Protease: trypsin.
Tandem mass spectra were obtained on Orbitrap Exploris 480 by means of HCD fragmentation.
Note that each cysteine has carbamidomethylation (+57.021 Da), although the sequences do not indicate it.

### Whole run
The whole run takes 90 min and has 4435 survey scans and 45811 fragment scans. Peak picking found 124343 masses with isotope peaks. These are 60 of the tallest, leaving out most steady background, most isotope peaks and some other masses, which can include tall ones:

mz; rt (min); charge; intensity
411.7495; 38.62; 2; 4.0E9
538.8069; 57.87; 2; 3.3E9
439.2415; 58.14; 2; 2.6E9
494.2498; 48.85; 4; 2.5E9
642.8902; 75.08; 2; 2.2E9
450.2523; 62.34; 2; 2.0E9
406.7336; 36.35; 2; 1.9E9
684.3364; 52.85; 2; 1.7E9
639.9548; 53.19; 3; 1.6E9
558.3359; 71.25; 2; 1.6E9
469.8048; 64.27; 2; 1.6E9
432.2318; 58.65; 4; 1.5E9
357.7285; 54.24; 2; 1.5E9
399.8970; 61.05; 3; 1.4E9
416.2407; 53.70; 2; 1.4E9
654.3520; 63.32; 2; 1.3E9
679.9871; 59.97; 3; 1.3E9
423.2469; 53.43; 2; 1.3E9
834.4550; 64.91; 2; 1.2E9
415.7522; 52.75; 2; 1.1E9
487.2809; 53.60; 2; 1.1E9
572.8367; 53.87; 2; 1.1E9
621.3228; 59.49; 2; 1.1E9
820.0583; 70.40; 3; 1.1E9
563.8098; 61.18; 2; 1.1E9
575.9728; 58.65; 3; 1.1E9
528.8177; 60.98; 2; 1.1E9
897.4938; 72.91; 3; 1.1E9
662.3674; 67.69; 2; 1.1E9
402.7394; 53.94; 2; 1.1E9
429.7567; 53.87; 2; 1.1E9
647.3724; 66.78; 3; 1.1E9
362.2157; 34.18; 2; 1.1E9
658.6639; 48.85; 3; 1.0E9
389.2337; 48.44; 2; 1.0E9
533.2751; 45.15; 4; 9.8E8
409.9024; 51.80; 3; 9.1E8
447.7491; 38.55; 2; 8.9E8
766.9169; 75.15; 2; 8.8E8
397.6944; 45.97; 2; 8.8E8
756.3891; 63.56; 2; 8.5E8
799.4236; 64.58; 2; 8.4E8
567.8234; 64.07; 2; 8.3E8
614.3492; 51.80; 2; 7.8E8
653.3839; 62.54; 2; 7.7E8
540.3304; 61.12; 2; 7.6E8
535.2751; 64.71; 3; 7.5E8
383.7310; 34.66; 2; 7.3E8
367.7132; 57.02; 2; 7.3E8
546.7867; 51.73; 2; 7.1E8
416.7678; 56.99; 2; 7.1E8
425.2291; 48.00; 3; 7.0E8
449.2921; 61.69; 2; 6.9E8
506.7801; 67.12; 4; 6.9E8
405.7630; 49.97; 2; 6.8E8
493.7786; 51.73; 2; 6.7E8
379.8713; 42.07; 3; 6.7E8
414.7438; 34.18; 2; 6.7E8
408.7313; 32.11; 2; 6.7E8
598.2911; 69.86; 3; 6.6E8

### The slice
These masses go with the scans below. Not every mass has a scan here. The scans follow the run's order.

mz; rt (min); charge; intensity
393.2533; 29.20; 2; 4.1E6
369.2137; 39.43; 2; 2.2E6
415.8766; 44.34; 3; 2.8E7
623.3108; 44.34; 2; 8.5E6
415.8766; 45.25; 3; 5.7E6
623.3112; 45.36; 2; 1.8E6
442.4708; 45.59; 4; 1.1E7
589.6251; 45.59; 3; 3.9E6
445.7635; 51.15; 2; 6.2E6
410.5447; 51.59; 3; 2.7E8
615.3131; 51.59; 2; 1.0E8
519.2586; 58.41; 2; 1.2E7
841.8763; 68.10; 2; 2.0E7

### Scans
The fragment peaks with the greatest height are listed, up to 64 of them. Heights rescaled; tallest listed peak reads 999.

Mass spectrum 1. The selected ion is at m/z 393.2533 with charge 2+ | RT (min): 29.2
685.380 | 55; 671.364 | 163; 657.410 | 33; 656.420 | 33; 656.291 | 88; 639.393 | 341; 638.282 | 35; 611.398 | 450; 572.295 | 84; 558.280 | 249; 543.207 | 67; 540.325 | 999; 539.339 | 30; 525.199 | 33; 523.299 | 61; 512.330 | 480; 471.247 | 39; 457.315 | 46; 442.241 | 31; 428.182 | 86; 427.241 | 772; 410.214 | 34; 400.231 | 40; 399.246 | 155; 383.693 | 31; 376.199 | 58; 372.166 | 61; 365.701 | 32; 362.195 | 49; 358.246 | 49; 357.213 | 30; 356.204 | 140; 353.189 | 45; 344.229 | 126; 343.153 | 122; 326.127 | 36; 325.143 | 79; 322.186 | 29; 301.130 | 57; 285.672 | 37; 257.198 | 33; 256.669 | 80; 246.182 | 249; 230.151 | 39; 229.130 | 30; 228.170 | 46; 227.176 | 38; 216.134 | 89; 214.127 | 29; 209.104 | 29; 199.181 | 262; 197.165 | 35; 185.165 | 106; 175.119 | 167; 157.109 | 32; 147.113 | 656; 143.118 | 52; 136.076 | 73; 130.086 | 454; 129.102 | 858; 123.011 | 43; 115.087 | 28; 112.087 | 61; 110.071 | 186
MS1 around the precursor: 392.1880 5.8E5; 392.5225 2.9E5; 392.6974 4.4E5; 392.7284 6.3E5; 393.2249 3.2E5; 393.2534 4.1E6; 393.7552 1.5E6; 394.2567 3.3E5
Matched peaks:
147.113 → y1 +K
246.182 → y2 +V
356.204 → b3 +RAQ
427.241 → b4 +A
214.127 → b4^2
540.325 → b5 +I
639.393 → b6 +V
129.102 → y1-H2O
130.086 → y1-NH3
228.170 → y2-H2O
410.214 → b4-NH3
523.299 → b5-NH3
399.246 → a4
512.330 → a5
611.398 → a6
112.087 → R-NH3 immonium
Best hit: RAQAIVK
How sure: very likely, 90%

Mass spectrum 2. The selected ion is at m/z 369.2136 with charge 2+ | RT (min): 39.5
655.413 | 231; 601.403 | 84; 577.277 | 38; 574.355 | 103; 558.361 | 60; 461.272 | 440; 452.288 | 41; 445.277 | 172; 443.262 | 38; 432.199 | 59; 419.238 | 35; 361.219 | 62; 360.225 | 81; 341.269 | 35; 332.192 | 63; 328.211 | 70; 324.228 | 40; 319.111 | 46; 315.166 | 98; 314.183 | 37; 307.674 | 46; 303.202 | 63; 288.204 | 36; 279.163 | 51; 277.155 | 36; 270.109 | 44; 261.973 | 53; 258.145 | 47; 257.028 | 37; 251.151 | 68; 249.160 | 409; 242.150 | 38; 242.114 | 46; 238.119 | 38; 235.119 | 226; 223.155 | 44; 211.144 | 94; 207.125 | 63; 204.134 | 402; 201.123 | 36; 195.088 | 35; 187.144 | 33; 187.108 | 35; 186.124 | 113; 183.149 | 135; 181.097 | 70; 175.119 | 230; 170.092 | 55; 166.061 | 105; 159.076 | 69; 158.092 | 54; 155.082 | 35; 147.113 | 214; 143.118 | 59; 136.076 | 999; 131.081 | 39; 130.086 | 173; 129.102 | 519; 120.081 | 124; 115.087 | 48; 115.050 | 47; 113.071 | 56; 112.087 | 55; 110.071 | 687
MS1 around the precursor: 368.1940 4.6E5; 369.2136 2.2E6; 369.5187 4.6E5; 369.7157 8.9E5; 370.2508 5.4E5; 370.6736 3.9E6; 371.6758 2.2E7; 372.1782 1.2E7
Matched peaks:
147.113 → y1 +K
204.134 → y2 +G
303.202 → y3 +V
360.225 → y4 +G
461.272 → y5 +T
574.355 → y6 +I
277.155 → b2 +YI
129.102 → y1-H2O
130.086 → y1-NH3
186.124 → y2-H2O
187.108 → y2-NH3
443.262 → y5-H2O
249.160 → a2
258.145 → internal TGV
315.166 → internal TGVG
136.076 → Y immonium
Best hit: YITGVGK
How sure: near certain, 98%

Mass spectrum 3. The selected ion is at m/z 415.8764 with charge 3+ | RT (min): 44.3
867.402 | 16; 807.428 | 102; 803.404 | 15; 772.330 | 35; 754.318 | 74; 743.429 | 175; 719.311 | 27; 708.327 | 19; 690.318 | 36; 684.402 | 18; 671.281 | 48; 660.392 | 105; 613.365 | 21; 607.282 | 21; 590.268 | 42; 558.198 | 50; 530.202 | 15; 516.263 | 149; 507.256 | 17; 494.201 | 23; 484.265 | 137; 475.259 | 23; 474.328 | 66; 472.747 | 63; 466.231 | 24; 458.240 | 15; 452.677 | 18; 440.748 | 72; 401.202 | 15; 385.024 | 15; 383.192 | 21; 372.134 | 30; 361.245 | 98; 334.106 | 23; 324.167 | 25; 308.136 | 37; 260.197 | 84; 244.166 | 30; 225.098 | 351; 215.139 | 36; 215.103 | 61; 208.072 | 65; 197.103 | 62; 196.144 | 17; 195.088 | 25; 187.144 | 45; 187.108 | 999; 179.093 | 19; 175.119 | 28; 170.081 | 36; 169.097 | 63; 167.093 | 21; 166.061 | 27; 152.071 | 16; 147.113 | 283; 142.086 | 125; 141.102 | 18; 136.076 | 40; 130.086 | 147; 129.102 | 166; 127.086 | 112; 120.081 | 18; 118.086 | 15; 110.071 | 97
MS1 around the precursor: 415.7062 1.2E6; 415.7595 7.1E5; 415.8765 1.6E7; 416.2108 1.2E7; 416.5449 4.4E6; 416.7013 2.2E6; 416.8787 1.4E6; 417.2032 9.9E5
Matched peaks:
147.113 → y1 +K
260.197 → y2 +I
361.245 → y3 +T
474.328 → y4 +I
660.392 → y6 +GE
807.428 → y7 +M[Oxidation]
472.747 → y8^2 +H
516.263 → y9^2 +S
215.103 → b2 +DV
129.102 → y1-H2O
130.086 → y1-NH3
743.429 → y7-CH4SO
440.748 → y8-CH4SO^2
484.265 → y9-CH4SO^2
507.256 → y9-H2O^2
187.108 → a2
187.144 → internal IT-CO
197.103 → internal SH-CO
215.139 → internal IT
225.098 → internal SH
324.167 → internal VSH
334.106 → internal M[Oxidation]GE
372.134 → internal SHM[Oxidation]
401.202 → internal GEIT
110.071 → H immonium
Best hit: DVSHM[Oxidation]GEITIK
How sure: near certain, 99%

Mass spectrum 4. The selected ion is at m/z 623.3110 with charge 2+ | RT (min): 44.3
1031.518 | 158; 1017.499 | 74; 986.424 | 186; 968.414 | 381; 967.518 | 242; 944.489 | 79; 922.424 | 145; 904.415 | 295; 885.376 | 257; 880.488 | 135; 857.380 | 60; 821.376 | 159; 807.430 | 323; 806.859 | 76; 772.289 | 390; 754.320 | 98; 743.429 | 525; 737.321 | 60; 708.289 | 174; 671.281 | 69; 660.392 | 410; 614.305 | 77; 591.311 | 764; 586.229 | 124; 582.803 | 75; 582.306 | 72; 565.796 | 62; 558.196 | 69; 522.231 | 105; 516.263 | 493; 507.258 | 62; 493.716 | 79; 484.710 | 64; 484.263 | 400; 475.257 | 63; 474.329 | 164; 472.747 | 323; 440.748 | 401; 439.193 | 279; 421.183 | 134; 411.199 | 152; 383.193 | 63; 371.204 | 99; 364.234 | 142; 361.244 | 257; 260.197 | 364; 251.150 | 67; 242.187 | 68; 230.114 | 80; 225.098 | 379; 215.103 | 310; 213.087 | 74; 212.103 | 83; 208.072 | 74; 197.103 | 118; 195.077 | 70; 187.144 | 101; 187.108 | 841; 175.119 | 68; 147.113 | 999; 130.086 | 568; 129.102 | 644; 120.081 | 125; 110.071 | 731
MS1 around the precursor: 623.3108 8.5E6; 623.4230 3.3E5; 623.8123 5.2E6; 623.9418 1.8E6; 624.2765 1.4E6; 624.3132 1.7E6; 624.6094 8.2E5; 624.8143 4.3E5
The same neutral mass as scan 3, in a different charge state and at about the same time. Shared peaks include scan 3's y1, y2, y3, y4, y6, y7, y8^2 and y9^2.
Matched peaks:
147.113 → y1 +K
260.197 → y2 +I
361.244 → y3 +T
474.329 → y4 +I
660.392 → y6 +GE
807.430 → y7 +M[Oxidation]
944.489 → y8 +H
472.747 → y8^2
1031.518 → y9 +S
516.263 → y9^2
565.796 → y10^2 +V
215.103 → b2 +DV
439.193 → b4 +SH
586.229 → b5 +M[Oxidation]
772.289 → b7 +GE
885.376 → b8 +I
986.424 → b9 +T
493.716 → b9^2
129.102 → y1-H2O
130.086 → y1-NH3
242.187 → y2-H2O
743.429 → y7-CH4SO
880.488 → y8-CH4SO
440.748 → y8-CH4SO^2
967.518 → y9-CH4SO
484.263 → y9-CH4SO^2
507.258 → y9-H2O^2
421.183 → b4-H2O
522.231 → b5-CH4SO
821.376 → b8-CH4SO
922.424 → b9-CH4SO
968.414 → b9-H2O
484.710 → b9-H2O^2
187.108 → a2
411.199 → a4
857.380 → a8
591.311 → parent-CH4SO^2
614.305 → parent-H2O^2
197.103 → internal SH-CO
225.098 → internal SH
110.071 → H immonium
Best hit: DVSHM[Oxidation]GEITIK
How sure: near certain, 99%

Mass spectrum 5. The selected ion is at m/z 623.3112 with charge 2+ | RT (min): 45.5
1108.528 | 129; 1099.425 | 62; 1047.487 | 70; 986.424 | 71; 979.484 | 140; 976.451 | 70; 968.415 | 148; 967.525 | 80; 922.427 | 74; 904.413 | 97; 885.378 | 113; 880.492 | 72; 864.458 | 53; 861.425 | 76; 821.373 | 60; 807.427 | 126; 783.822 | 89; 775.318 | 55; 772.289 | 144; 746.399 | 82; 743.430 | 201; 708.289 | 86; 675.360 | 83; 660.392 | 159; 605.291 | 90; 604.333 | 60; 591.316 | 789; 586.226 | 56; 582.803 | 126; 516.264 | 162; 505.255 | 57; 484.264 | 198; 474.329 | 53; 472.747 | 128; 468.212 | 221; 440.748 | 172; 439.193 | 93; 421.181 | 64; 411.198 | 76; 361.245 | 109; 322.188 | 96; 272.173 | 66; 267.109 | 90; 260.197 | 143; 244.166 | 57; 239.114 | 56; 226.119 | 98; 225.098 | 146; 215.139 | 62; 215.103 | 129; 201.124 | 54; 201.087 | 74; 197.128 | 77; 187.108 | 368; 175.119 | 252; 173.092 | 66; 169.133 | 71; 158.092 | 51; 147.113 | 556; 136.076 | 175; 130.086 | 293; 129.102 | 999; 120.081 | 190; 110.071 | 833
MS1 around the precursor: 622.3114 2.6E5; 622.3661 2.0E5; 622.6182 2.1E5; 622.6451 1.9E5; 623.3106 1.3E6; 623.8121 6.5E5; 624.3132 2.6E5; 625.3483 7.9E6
The same precursor as scan 4. The peaks in common include scan 4's y1, y2, y3, y4, y6, y7, y8^2 and y9^2.
Matched peaks:
147.113 → y1 +K
260.197 → y2 +I
361.245 → y3 +T
474.329 → y4 +I
660.392 → y6 +GE
807.427 → y7 +M[Oxidation]
472.747 → y8^2 +H
516.264 → y9^2 +S
215.103 → b2 +DV
439.193 → b4 +SH
586.226 → b5 +M[Oxidation]
772.289 → b7 +GE
885.378 → b8 +I
986.424 → b9 +T
129.102 → y1-H2O
130.086 → y1-NH3
322.188 → y6-NH3^2
743.430 → y7-CH4SO
880.492 → y8-CH4SO
440.748 → y8-CH4SO^2
967.525 → y9-CH4SO
484.264 → y9-CH4SO^2
421.181 → b4-H2O
821.373 → b8-CH4SO
922.427 → b9-CH4SO
968.415 → b9-H2O
187.108 → a2
411.198 → a4
591.316 → parent-CH4SO^2
110.071 → H immonium
Best hit: DVSHM[Oxidation]GEITIK
How sure: near certain, 99%

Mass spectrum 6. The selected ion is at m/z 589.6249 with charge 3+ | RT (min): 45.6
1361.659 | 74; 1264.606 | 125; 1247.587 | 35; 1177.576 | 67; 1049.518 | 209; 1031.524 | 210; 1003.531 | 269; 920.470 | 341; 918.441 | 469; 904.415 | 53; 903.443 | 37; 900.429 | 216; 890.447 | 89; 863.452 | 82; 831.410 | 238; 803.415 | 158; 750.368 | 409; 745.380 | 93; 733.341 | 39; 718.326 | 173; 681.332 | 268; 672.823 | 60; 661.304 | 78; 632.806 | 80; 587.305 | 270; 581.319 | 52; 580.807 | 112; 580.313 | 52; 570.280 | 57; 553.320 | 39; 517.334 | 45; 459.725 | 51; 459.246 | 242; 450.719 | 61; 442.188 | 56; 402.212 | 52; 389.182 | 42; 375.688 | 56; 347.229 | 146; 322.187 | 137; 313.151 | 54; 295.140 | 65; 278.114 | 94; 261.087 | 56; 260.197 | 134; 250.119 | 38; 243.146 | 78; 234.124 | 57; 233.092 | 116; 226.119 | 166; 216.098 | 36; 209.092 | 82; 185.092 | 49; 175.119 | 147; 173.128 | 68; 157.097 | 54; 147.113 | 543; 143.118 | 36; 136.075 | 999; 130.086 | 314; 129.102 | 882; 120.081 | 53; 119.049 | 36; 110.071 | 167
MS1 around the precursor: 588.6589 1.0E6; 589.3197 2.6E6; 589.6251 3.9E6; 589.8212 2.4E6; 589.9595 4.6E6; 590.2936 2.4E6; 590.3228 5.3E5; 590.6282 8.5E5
Matched peaks:
175.119 → y1 +R
322.187 → y2 +F
459.246 → y3 +H
587.305 → y4 +Q
750.368 → y5 +Y
375.688 → y5^2
863.452 → y6 +L
920.470 → y7 +G
1049.518 → y8 +E
1177.576 → y9 +Q
1264.606 → y10 +S
632.806 → y10^2
1361.659 → y11 +P
681.332 → y11^2
745.380 → y12^2 +K
278.114 → b2 +YN
904.415 → b8
570.280 → y4-NH3
733.341 → y5-NH3
903.443 → y7-NH3
1247.587 → y10-NH3
672.823 → y11-NH3^2
261.087 → b2-NH3
389.182 → b3-NH3
250.119 → a2
157.097 → internal PS-CO
185.092 → internal PS
216.098 → internal SQ
243.146 → internal NK
295.140 → internal PSQ-H2O
313.151 → internal PSQ
110.071 → H immonium
120.081 → F immonium
136.075 → Y immonium
Best hit: YNKPSQEGLYQHFR
How sure: near certain, 99%

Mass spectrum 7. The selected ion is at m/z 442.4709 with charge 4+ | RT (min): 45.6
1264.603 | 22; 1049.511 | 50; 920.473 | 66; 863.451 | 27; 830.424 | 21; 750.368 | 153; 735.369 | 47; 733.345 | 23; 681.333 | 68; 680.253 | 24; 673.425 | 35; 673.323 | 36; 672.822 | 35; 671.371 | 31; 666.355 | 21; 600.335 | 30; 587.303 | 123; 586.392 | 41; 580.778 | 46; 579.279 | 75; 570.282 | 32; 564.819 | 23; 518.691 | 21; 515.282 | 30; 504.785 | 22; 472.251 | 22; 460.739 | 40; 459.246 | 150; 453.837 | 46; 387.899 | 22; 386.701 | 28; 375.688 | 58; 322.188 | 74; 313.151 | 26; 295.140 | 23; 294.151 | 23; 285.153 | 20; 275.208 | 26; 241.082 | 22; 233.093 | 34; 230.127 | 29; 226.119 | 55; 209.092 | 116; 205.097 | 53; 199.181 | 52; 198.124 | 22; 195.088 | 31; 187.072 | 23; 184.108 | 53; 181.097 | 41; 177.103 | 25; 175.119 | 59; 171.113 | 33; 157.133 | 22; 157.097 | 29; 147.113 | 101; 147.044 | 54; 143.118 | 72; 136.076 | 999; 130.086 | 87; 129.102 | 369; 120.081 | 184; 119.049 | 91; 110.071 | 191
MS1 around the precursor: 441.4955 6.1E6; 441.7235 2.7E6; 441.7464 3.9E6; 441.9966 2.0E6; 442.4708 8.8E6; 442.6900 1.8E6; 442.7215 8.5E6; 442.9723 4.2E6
Same neutral mass as scan 6, at another charge and at about the same time. Recurring here: that scan's y4, y5, y5^2, y6, y7, y8, y10 and y11^2.
Matched peaks:
175.119 → y1 +R
322.188 → y2 +F
459.246 → y3 +H
230.127 → y3^2
587.303 → y4 +Q
750.368 → y5 +Y
375.688 → y5^2
863.451 → y6 +L
920.473 → y7 +G
460.739 → y7^2
1049.511 → y8 +E
1264.603 → y10 +SQ
681.333 → y11^2 +P
570.282 → y4-NH3
733.345 → y5-NH3
580.778 → y9-NH3^2
672.822 → y11-NH3^2
143.118 → internal GL-CO
171.113 → internal GL
187.072 → internal EG
295.140 → internal PSQ-H2O
313.151 → internal PSQ
110.071 → H immonium
120.081 → F immonium
136.076 → Y immonium
673.323 → y11-NH3^2 13C
Best hit: YNKPSQEGLYQHFR
How sure: near certain, 99%

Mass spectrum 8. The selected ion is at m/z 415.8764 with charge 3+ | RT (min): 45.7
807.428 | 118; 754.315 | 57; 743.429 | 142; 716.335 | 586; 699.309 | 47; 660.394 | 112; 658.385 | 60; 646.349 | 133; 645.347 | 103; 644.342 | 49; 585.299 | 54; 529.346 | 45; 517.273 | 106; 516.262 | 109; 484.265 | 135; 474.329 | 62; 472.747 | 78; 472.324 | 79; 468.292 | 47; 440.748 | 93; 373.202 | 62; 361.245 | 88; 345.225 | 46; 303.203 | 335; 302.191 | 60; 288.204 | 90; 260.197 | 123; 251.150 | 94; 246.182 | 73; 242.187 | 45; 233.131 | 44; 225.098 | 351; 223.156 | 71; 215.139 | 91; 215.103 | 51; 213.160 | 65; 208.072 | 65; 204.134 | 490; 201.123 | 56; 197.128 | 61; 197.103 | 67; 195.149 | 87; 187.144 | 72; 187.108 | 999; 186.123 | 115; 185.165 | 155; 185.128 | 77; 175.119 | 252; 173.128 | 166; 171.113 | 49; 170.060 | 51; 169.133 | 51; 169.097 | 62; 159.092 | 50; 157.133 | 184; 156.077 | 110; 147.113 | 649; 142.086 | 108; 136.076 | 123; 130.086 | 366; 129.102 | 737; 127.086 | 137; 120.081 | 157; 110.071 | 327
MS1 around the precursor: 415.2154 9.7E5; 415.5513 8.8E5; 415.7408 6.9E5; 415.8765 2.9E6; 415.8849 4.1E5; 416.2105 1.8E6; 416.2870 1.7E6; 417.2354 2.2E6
The same precursor as scan 3. Shared peaks include that scan's y1, y2, y3, y4, y6, y7, y8^2 and y9^2.
Matched peaks:
147.113 → y1 +K
260.197 → y2 +I
361.245 → y3 +T
474.329 → y4 +I
302.191 → y5^2 +E
660.394 → y6 +G
807.428 → y7 +M[Oxidation]
472.747 → y8^2 +H
516.262 → y9^2 +S
215.103 → b2 +DV
129.102 → y1-H2O
130.086 → y1-NH3
242.187 → y2-H2O
743.429 → y7-CH4SO
440.748 → y8-CH4SO^2
484.265 → y9-CH4SO^2
187.108 → a2
110.071 → H immonium
Best hit: DVSHM[Oxidation]GEITIK
How sure: near certain, 99%

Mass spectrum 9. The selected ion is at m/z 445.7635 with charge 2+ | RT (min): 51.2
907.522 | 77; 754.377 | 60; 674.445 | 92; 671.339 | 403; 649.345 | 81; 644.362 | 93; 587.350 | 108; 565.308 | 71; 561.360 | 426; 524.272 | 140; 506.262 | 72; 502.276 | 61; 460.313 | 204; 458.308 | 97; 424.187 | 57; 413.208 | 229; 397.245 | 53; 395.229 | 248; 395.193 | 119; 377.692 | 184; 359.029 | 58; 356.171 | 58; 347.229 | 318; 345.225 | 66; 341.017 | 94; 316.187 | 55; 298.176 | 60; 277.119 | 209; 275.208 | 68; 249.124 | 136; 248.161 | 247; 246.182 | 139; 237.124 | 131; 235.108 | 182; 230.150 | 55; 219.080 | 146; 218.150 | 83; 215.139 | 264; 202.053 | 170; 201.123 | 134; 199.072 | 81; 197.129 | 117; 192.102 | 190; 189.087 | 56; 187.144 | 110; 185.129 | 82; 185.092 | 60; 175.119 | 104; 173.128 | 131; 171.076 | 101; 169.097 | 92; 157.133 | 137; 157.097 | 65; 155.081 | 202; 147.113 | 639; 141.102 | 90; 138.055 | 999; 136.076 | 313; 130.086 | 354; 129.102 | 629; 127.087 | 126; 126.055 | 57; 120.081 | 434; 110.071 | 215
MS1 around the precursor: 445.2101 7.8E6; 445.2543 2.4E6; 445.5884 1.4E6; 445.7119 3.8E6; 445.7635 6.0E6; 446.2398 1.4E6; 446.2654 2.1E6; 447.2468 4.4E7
Matched peaks:
147.113 → y1 +K
246.182 → y2 +V
347.229 → y3 +T
460.313 → y4 +I
561.360 → y5 +T
674.445 → y6 +L
129.102 → y1-H2O
130.086 → y1-NH3
199.072 → b2-H2O
189.087 → a2
298.176 → internal TIT-H2O
316.187 → internal TIT
Best hit: ESLTITVK
How sure: near certain, 98%

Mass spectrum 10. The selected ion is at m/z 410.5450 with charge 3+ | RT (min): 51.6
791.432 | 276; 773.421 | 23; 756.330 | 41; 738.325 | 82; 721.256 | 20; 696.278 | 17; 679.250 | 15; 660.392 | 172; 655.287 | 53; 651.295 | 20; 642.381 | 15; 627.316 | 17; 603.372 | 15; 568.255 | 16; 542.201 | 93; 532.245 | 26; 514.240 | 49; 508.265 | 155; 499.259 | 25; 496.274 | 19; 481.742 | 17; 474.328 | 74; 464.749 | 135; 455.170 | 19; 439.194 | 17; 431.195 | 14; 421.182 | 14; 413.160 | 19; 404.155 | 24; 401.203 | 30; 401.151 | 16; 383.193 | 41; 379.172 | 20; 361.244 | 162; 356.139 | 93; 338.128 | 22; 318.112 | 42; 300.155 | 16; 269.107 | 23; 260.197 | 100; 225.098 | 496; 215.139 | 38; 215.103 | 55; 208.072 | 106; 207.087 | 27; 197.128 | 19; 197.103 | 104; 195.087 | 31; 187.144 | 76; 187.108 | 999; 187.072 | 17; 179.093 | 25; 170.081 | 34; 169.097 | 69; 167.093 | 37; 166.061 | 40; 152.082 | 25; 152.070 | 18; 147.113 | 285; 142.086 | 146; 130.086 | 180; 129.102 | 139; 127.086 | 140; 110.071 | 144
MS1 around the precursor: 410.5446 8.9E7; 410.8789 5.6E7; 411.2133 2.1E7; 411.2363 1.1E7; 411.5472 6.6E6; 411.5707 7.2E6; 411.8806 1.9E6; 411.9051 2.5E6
Against scan 3, the neutral mass is about 15.99 Da lighter. Recurring here: that scan's b2, y1, y2, y3, y4 and y6. Moved by the same mass, divided by the ion's charge: that scan's y7 to 791.432, y8^2 to 464.749, y9^2 to 508.265.
Matched peaks:
147.113 → y1 +K
260.197 → y2 +I
361.244 → y3 +T
474.328 → y4 +I
603.372 → y5 +E
660.392 → y6 +G
791.432 → y7 +M
464.749 → y8^2 +H
508.265 → y9^2 +S
215.103 → b2 +DV
439.194 → b4 +SH
129.102 → y1-H2O
130.086 → y1-NH3
642.381 → y6-H2O
773.421 → y7-H2O
499.259 → y9-H2O^2
421.182 → b4-H2O
187.108 → a2
187.072 → internal GE
187.144 → internal IT-CO
197.103 → internal SH-CO
197.128 → internal IT-H2O
207.087 → internal SH-H2O
215.139 → internal IT
225.098 → internal SH
269.107 → internal HM
300.155 → internal GEI
318.112 → internal MGE
338.128 → internal SHM-H2O
356.139 → internal SHM
401.203 → internal GEIT
413.160 → internal SHMG
431.195 → internal MGEI
455.170 → internal HMGE
110.071 → H immonium
Best hit: DVSHMGEITIK
How sure: near certain, 99%

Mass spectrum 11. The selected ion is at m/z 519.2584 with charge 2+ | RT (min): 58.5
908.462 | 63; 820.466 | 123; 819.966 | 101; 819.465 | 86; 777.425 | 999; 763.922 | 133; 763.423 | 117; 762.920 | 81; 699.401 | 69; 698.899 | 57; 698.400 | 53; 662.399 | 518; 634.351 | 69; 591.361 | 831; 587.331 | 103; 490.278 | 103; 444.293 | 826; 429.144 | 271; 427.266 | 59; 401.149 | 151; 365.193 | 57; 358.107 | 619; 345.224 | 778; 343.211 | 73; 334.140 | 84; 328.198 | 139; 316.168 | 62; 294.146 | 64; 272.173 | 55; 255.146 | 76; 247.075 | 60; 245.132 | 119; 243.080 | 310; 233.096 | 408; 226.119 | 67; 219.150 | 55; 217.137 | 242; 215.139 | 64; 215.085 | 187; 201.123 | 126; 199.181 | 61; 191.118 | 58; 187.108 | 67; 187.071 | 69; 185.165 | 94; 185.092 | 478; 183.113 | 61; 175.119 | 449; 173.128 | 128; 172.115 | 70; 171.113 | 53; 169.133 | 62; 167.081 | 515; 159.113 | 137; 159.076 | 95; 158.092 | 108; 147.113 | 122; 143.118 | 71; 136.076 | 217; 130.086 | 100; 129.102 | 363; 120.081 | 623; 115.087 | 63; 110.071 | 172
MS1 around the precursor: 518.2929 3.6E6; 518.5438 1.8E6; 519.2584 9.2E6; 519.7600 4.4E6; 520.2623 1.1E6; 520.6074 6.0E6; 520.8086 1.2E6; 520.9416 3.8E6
Matched peaks:
175.119 → y1 +R
345.224 → y3 +GI
444.293 → y4 +V
591.361 → y5 +F
662.399 → y6 +A
777.425 → y7 +D
908.462 → y8 +M
158.092 → y1-NH3
328.198 → y3-NH3
427.266 → y4-NH3
243.080 → b2-H2O
358.107 → b3-H2O
429.144 → b4-H2O
233.096 → a2
143.118 → internal GI-CO
159.076 → internal DA-CO
171.113 → internal GI
187.071 → internal DA
247.075 → internal MD
334.140 → internal DAF
120.081 → F immonium
Best hit: EMDAFVGIR
How sure: near certain, 99%

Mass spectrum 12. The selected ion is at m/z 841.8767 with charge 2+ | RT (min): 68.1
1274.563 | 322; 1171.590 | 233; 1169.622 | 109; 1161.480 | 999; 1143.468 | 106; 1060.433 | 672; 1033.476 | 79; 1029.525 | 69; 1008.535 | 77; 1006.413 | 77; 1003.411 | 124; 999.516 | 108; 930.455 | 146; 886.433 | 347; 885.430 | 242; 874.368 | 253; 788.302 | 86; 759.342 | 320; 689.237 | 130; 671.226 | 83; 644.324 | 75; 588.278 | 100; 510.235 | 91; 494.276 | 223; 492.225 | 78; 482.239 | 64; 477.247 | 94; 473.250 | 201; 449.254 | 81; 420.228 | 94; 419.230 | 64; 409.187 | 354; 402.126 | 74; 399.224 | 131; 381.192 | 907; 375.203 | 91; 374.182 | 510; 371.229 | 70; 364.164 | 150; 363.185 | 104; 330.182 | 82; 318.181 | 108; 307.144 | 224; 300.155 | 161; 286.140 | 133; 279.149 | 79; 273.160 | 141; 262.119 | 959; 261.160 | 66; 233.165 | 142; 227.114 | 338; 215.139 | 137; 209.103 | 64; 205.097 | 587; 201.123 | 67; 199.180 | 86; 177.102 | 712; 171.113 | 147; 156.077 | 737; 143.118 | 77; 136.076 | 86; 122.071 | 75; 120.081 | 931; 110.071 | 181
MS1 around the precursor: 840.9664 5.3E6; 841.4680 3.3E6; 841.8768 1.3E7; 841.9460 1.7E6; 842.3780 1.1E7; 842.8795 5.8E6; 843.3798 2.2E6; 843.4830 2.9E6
Matched peaks:
156.077 → y1 +H
227.114 → y2 +A
374.182 → y3 +F
473.250 → y4 +V
588.278 → y5 +D
759.342 → y7 +GN
874.368 → y8 +D
1003.411 → y9 +E
1060.433 → y10 +G
1161.480 → y11 +T
1274.563 → y12 +I
205.097 → b2 +GF
262.119 → b3 +G
409.187 → b4 +F
209.103 → y2-H2O
1143.468 → y11-H2O
177.102 → a2
381.192 → a4
215.139 → internal IT
233.165 → internal FI-CO
261.160 → internal FI
318.181 → internal GFI
402.126 → internal DGND
419.230 → internal GFIT
110.071 → H immonium
120.081 → F immonium
Best hit: GFGFITGEDGNDVFAH
How sure: near certain, 99%

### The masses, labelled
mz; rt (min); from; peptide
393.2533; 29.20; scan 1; RAQAIVK
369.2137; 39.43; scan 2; YITGVGK
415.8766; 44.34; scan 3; DVSHM[Oxidation]GEITIK
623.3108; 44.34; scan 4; DVSHM[Oxidation]GEITIK
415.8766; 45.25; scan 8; DVSHM[Oxidation]GEITIK
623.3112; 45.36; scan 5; DVSHM[Oxidation]GEITIK
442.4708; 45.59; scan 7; YNKPSQEGLYQHFR
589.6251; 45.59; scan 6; YNKPSQEGLYQHFR
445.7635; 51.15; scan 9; ESLTITVK
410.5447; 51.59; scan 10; DVSHMGEITIK
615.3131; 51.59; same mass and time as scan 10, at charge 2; DVSHMGEITIK
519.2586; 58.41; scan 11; EMDAFVGIR
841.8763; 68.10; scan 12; GFGFITGEDGNDVFAH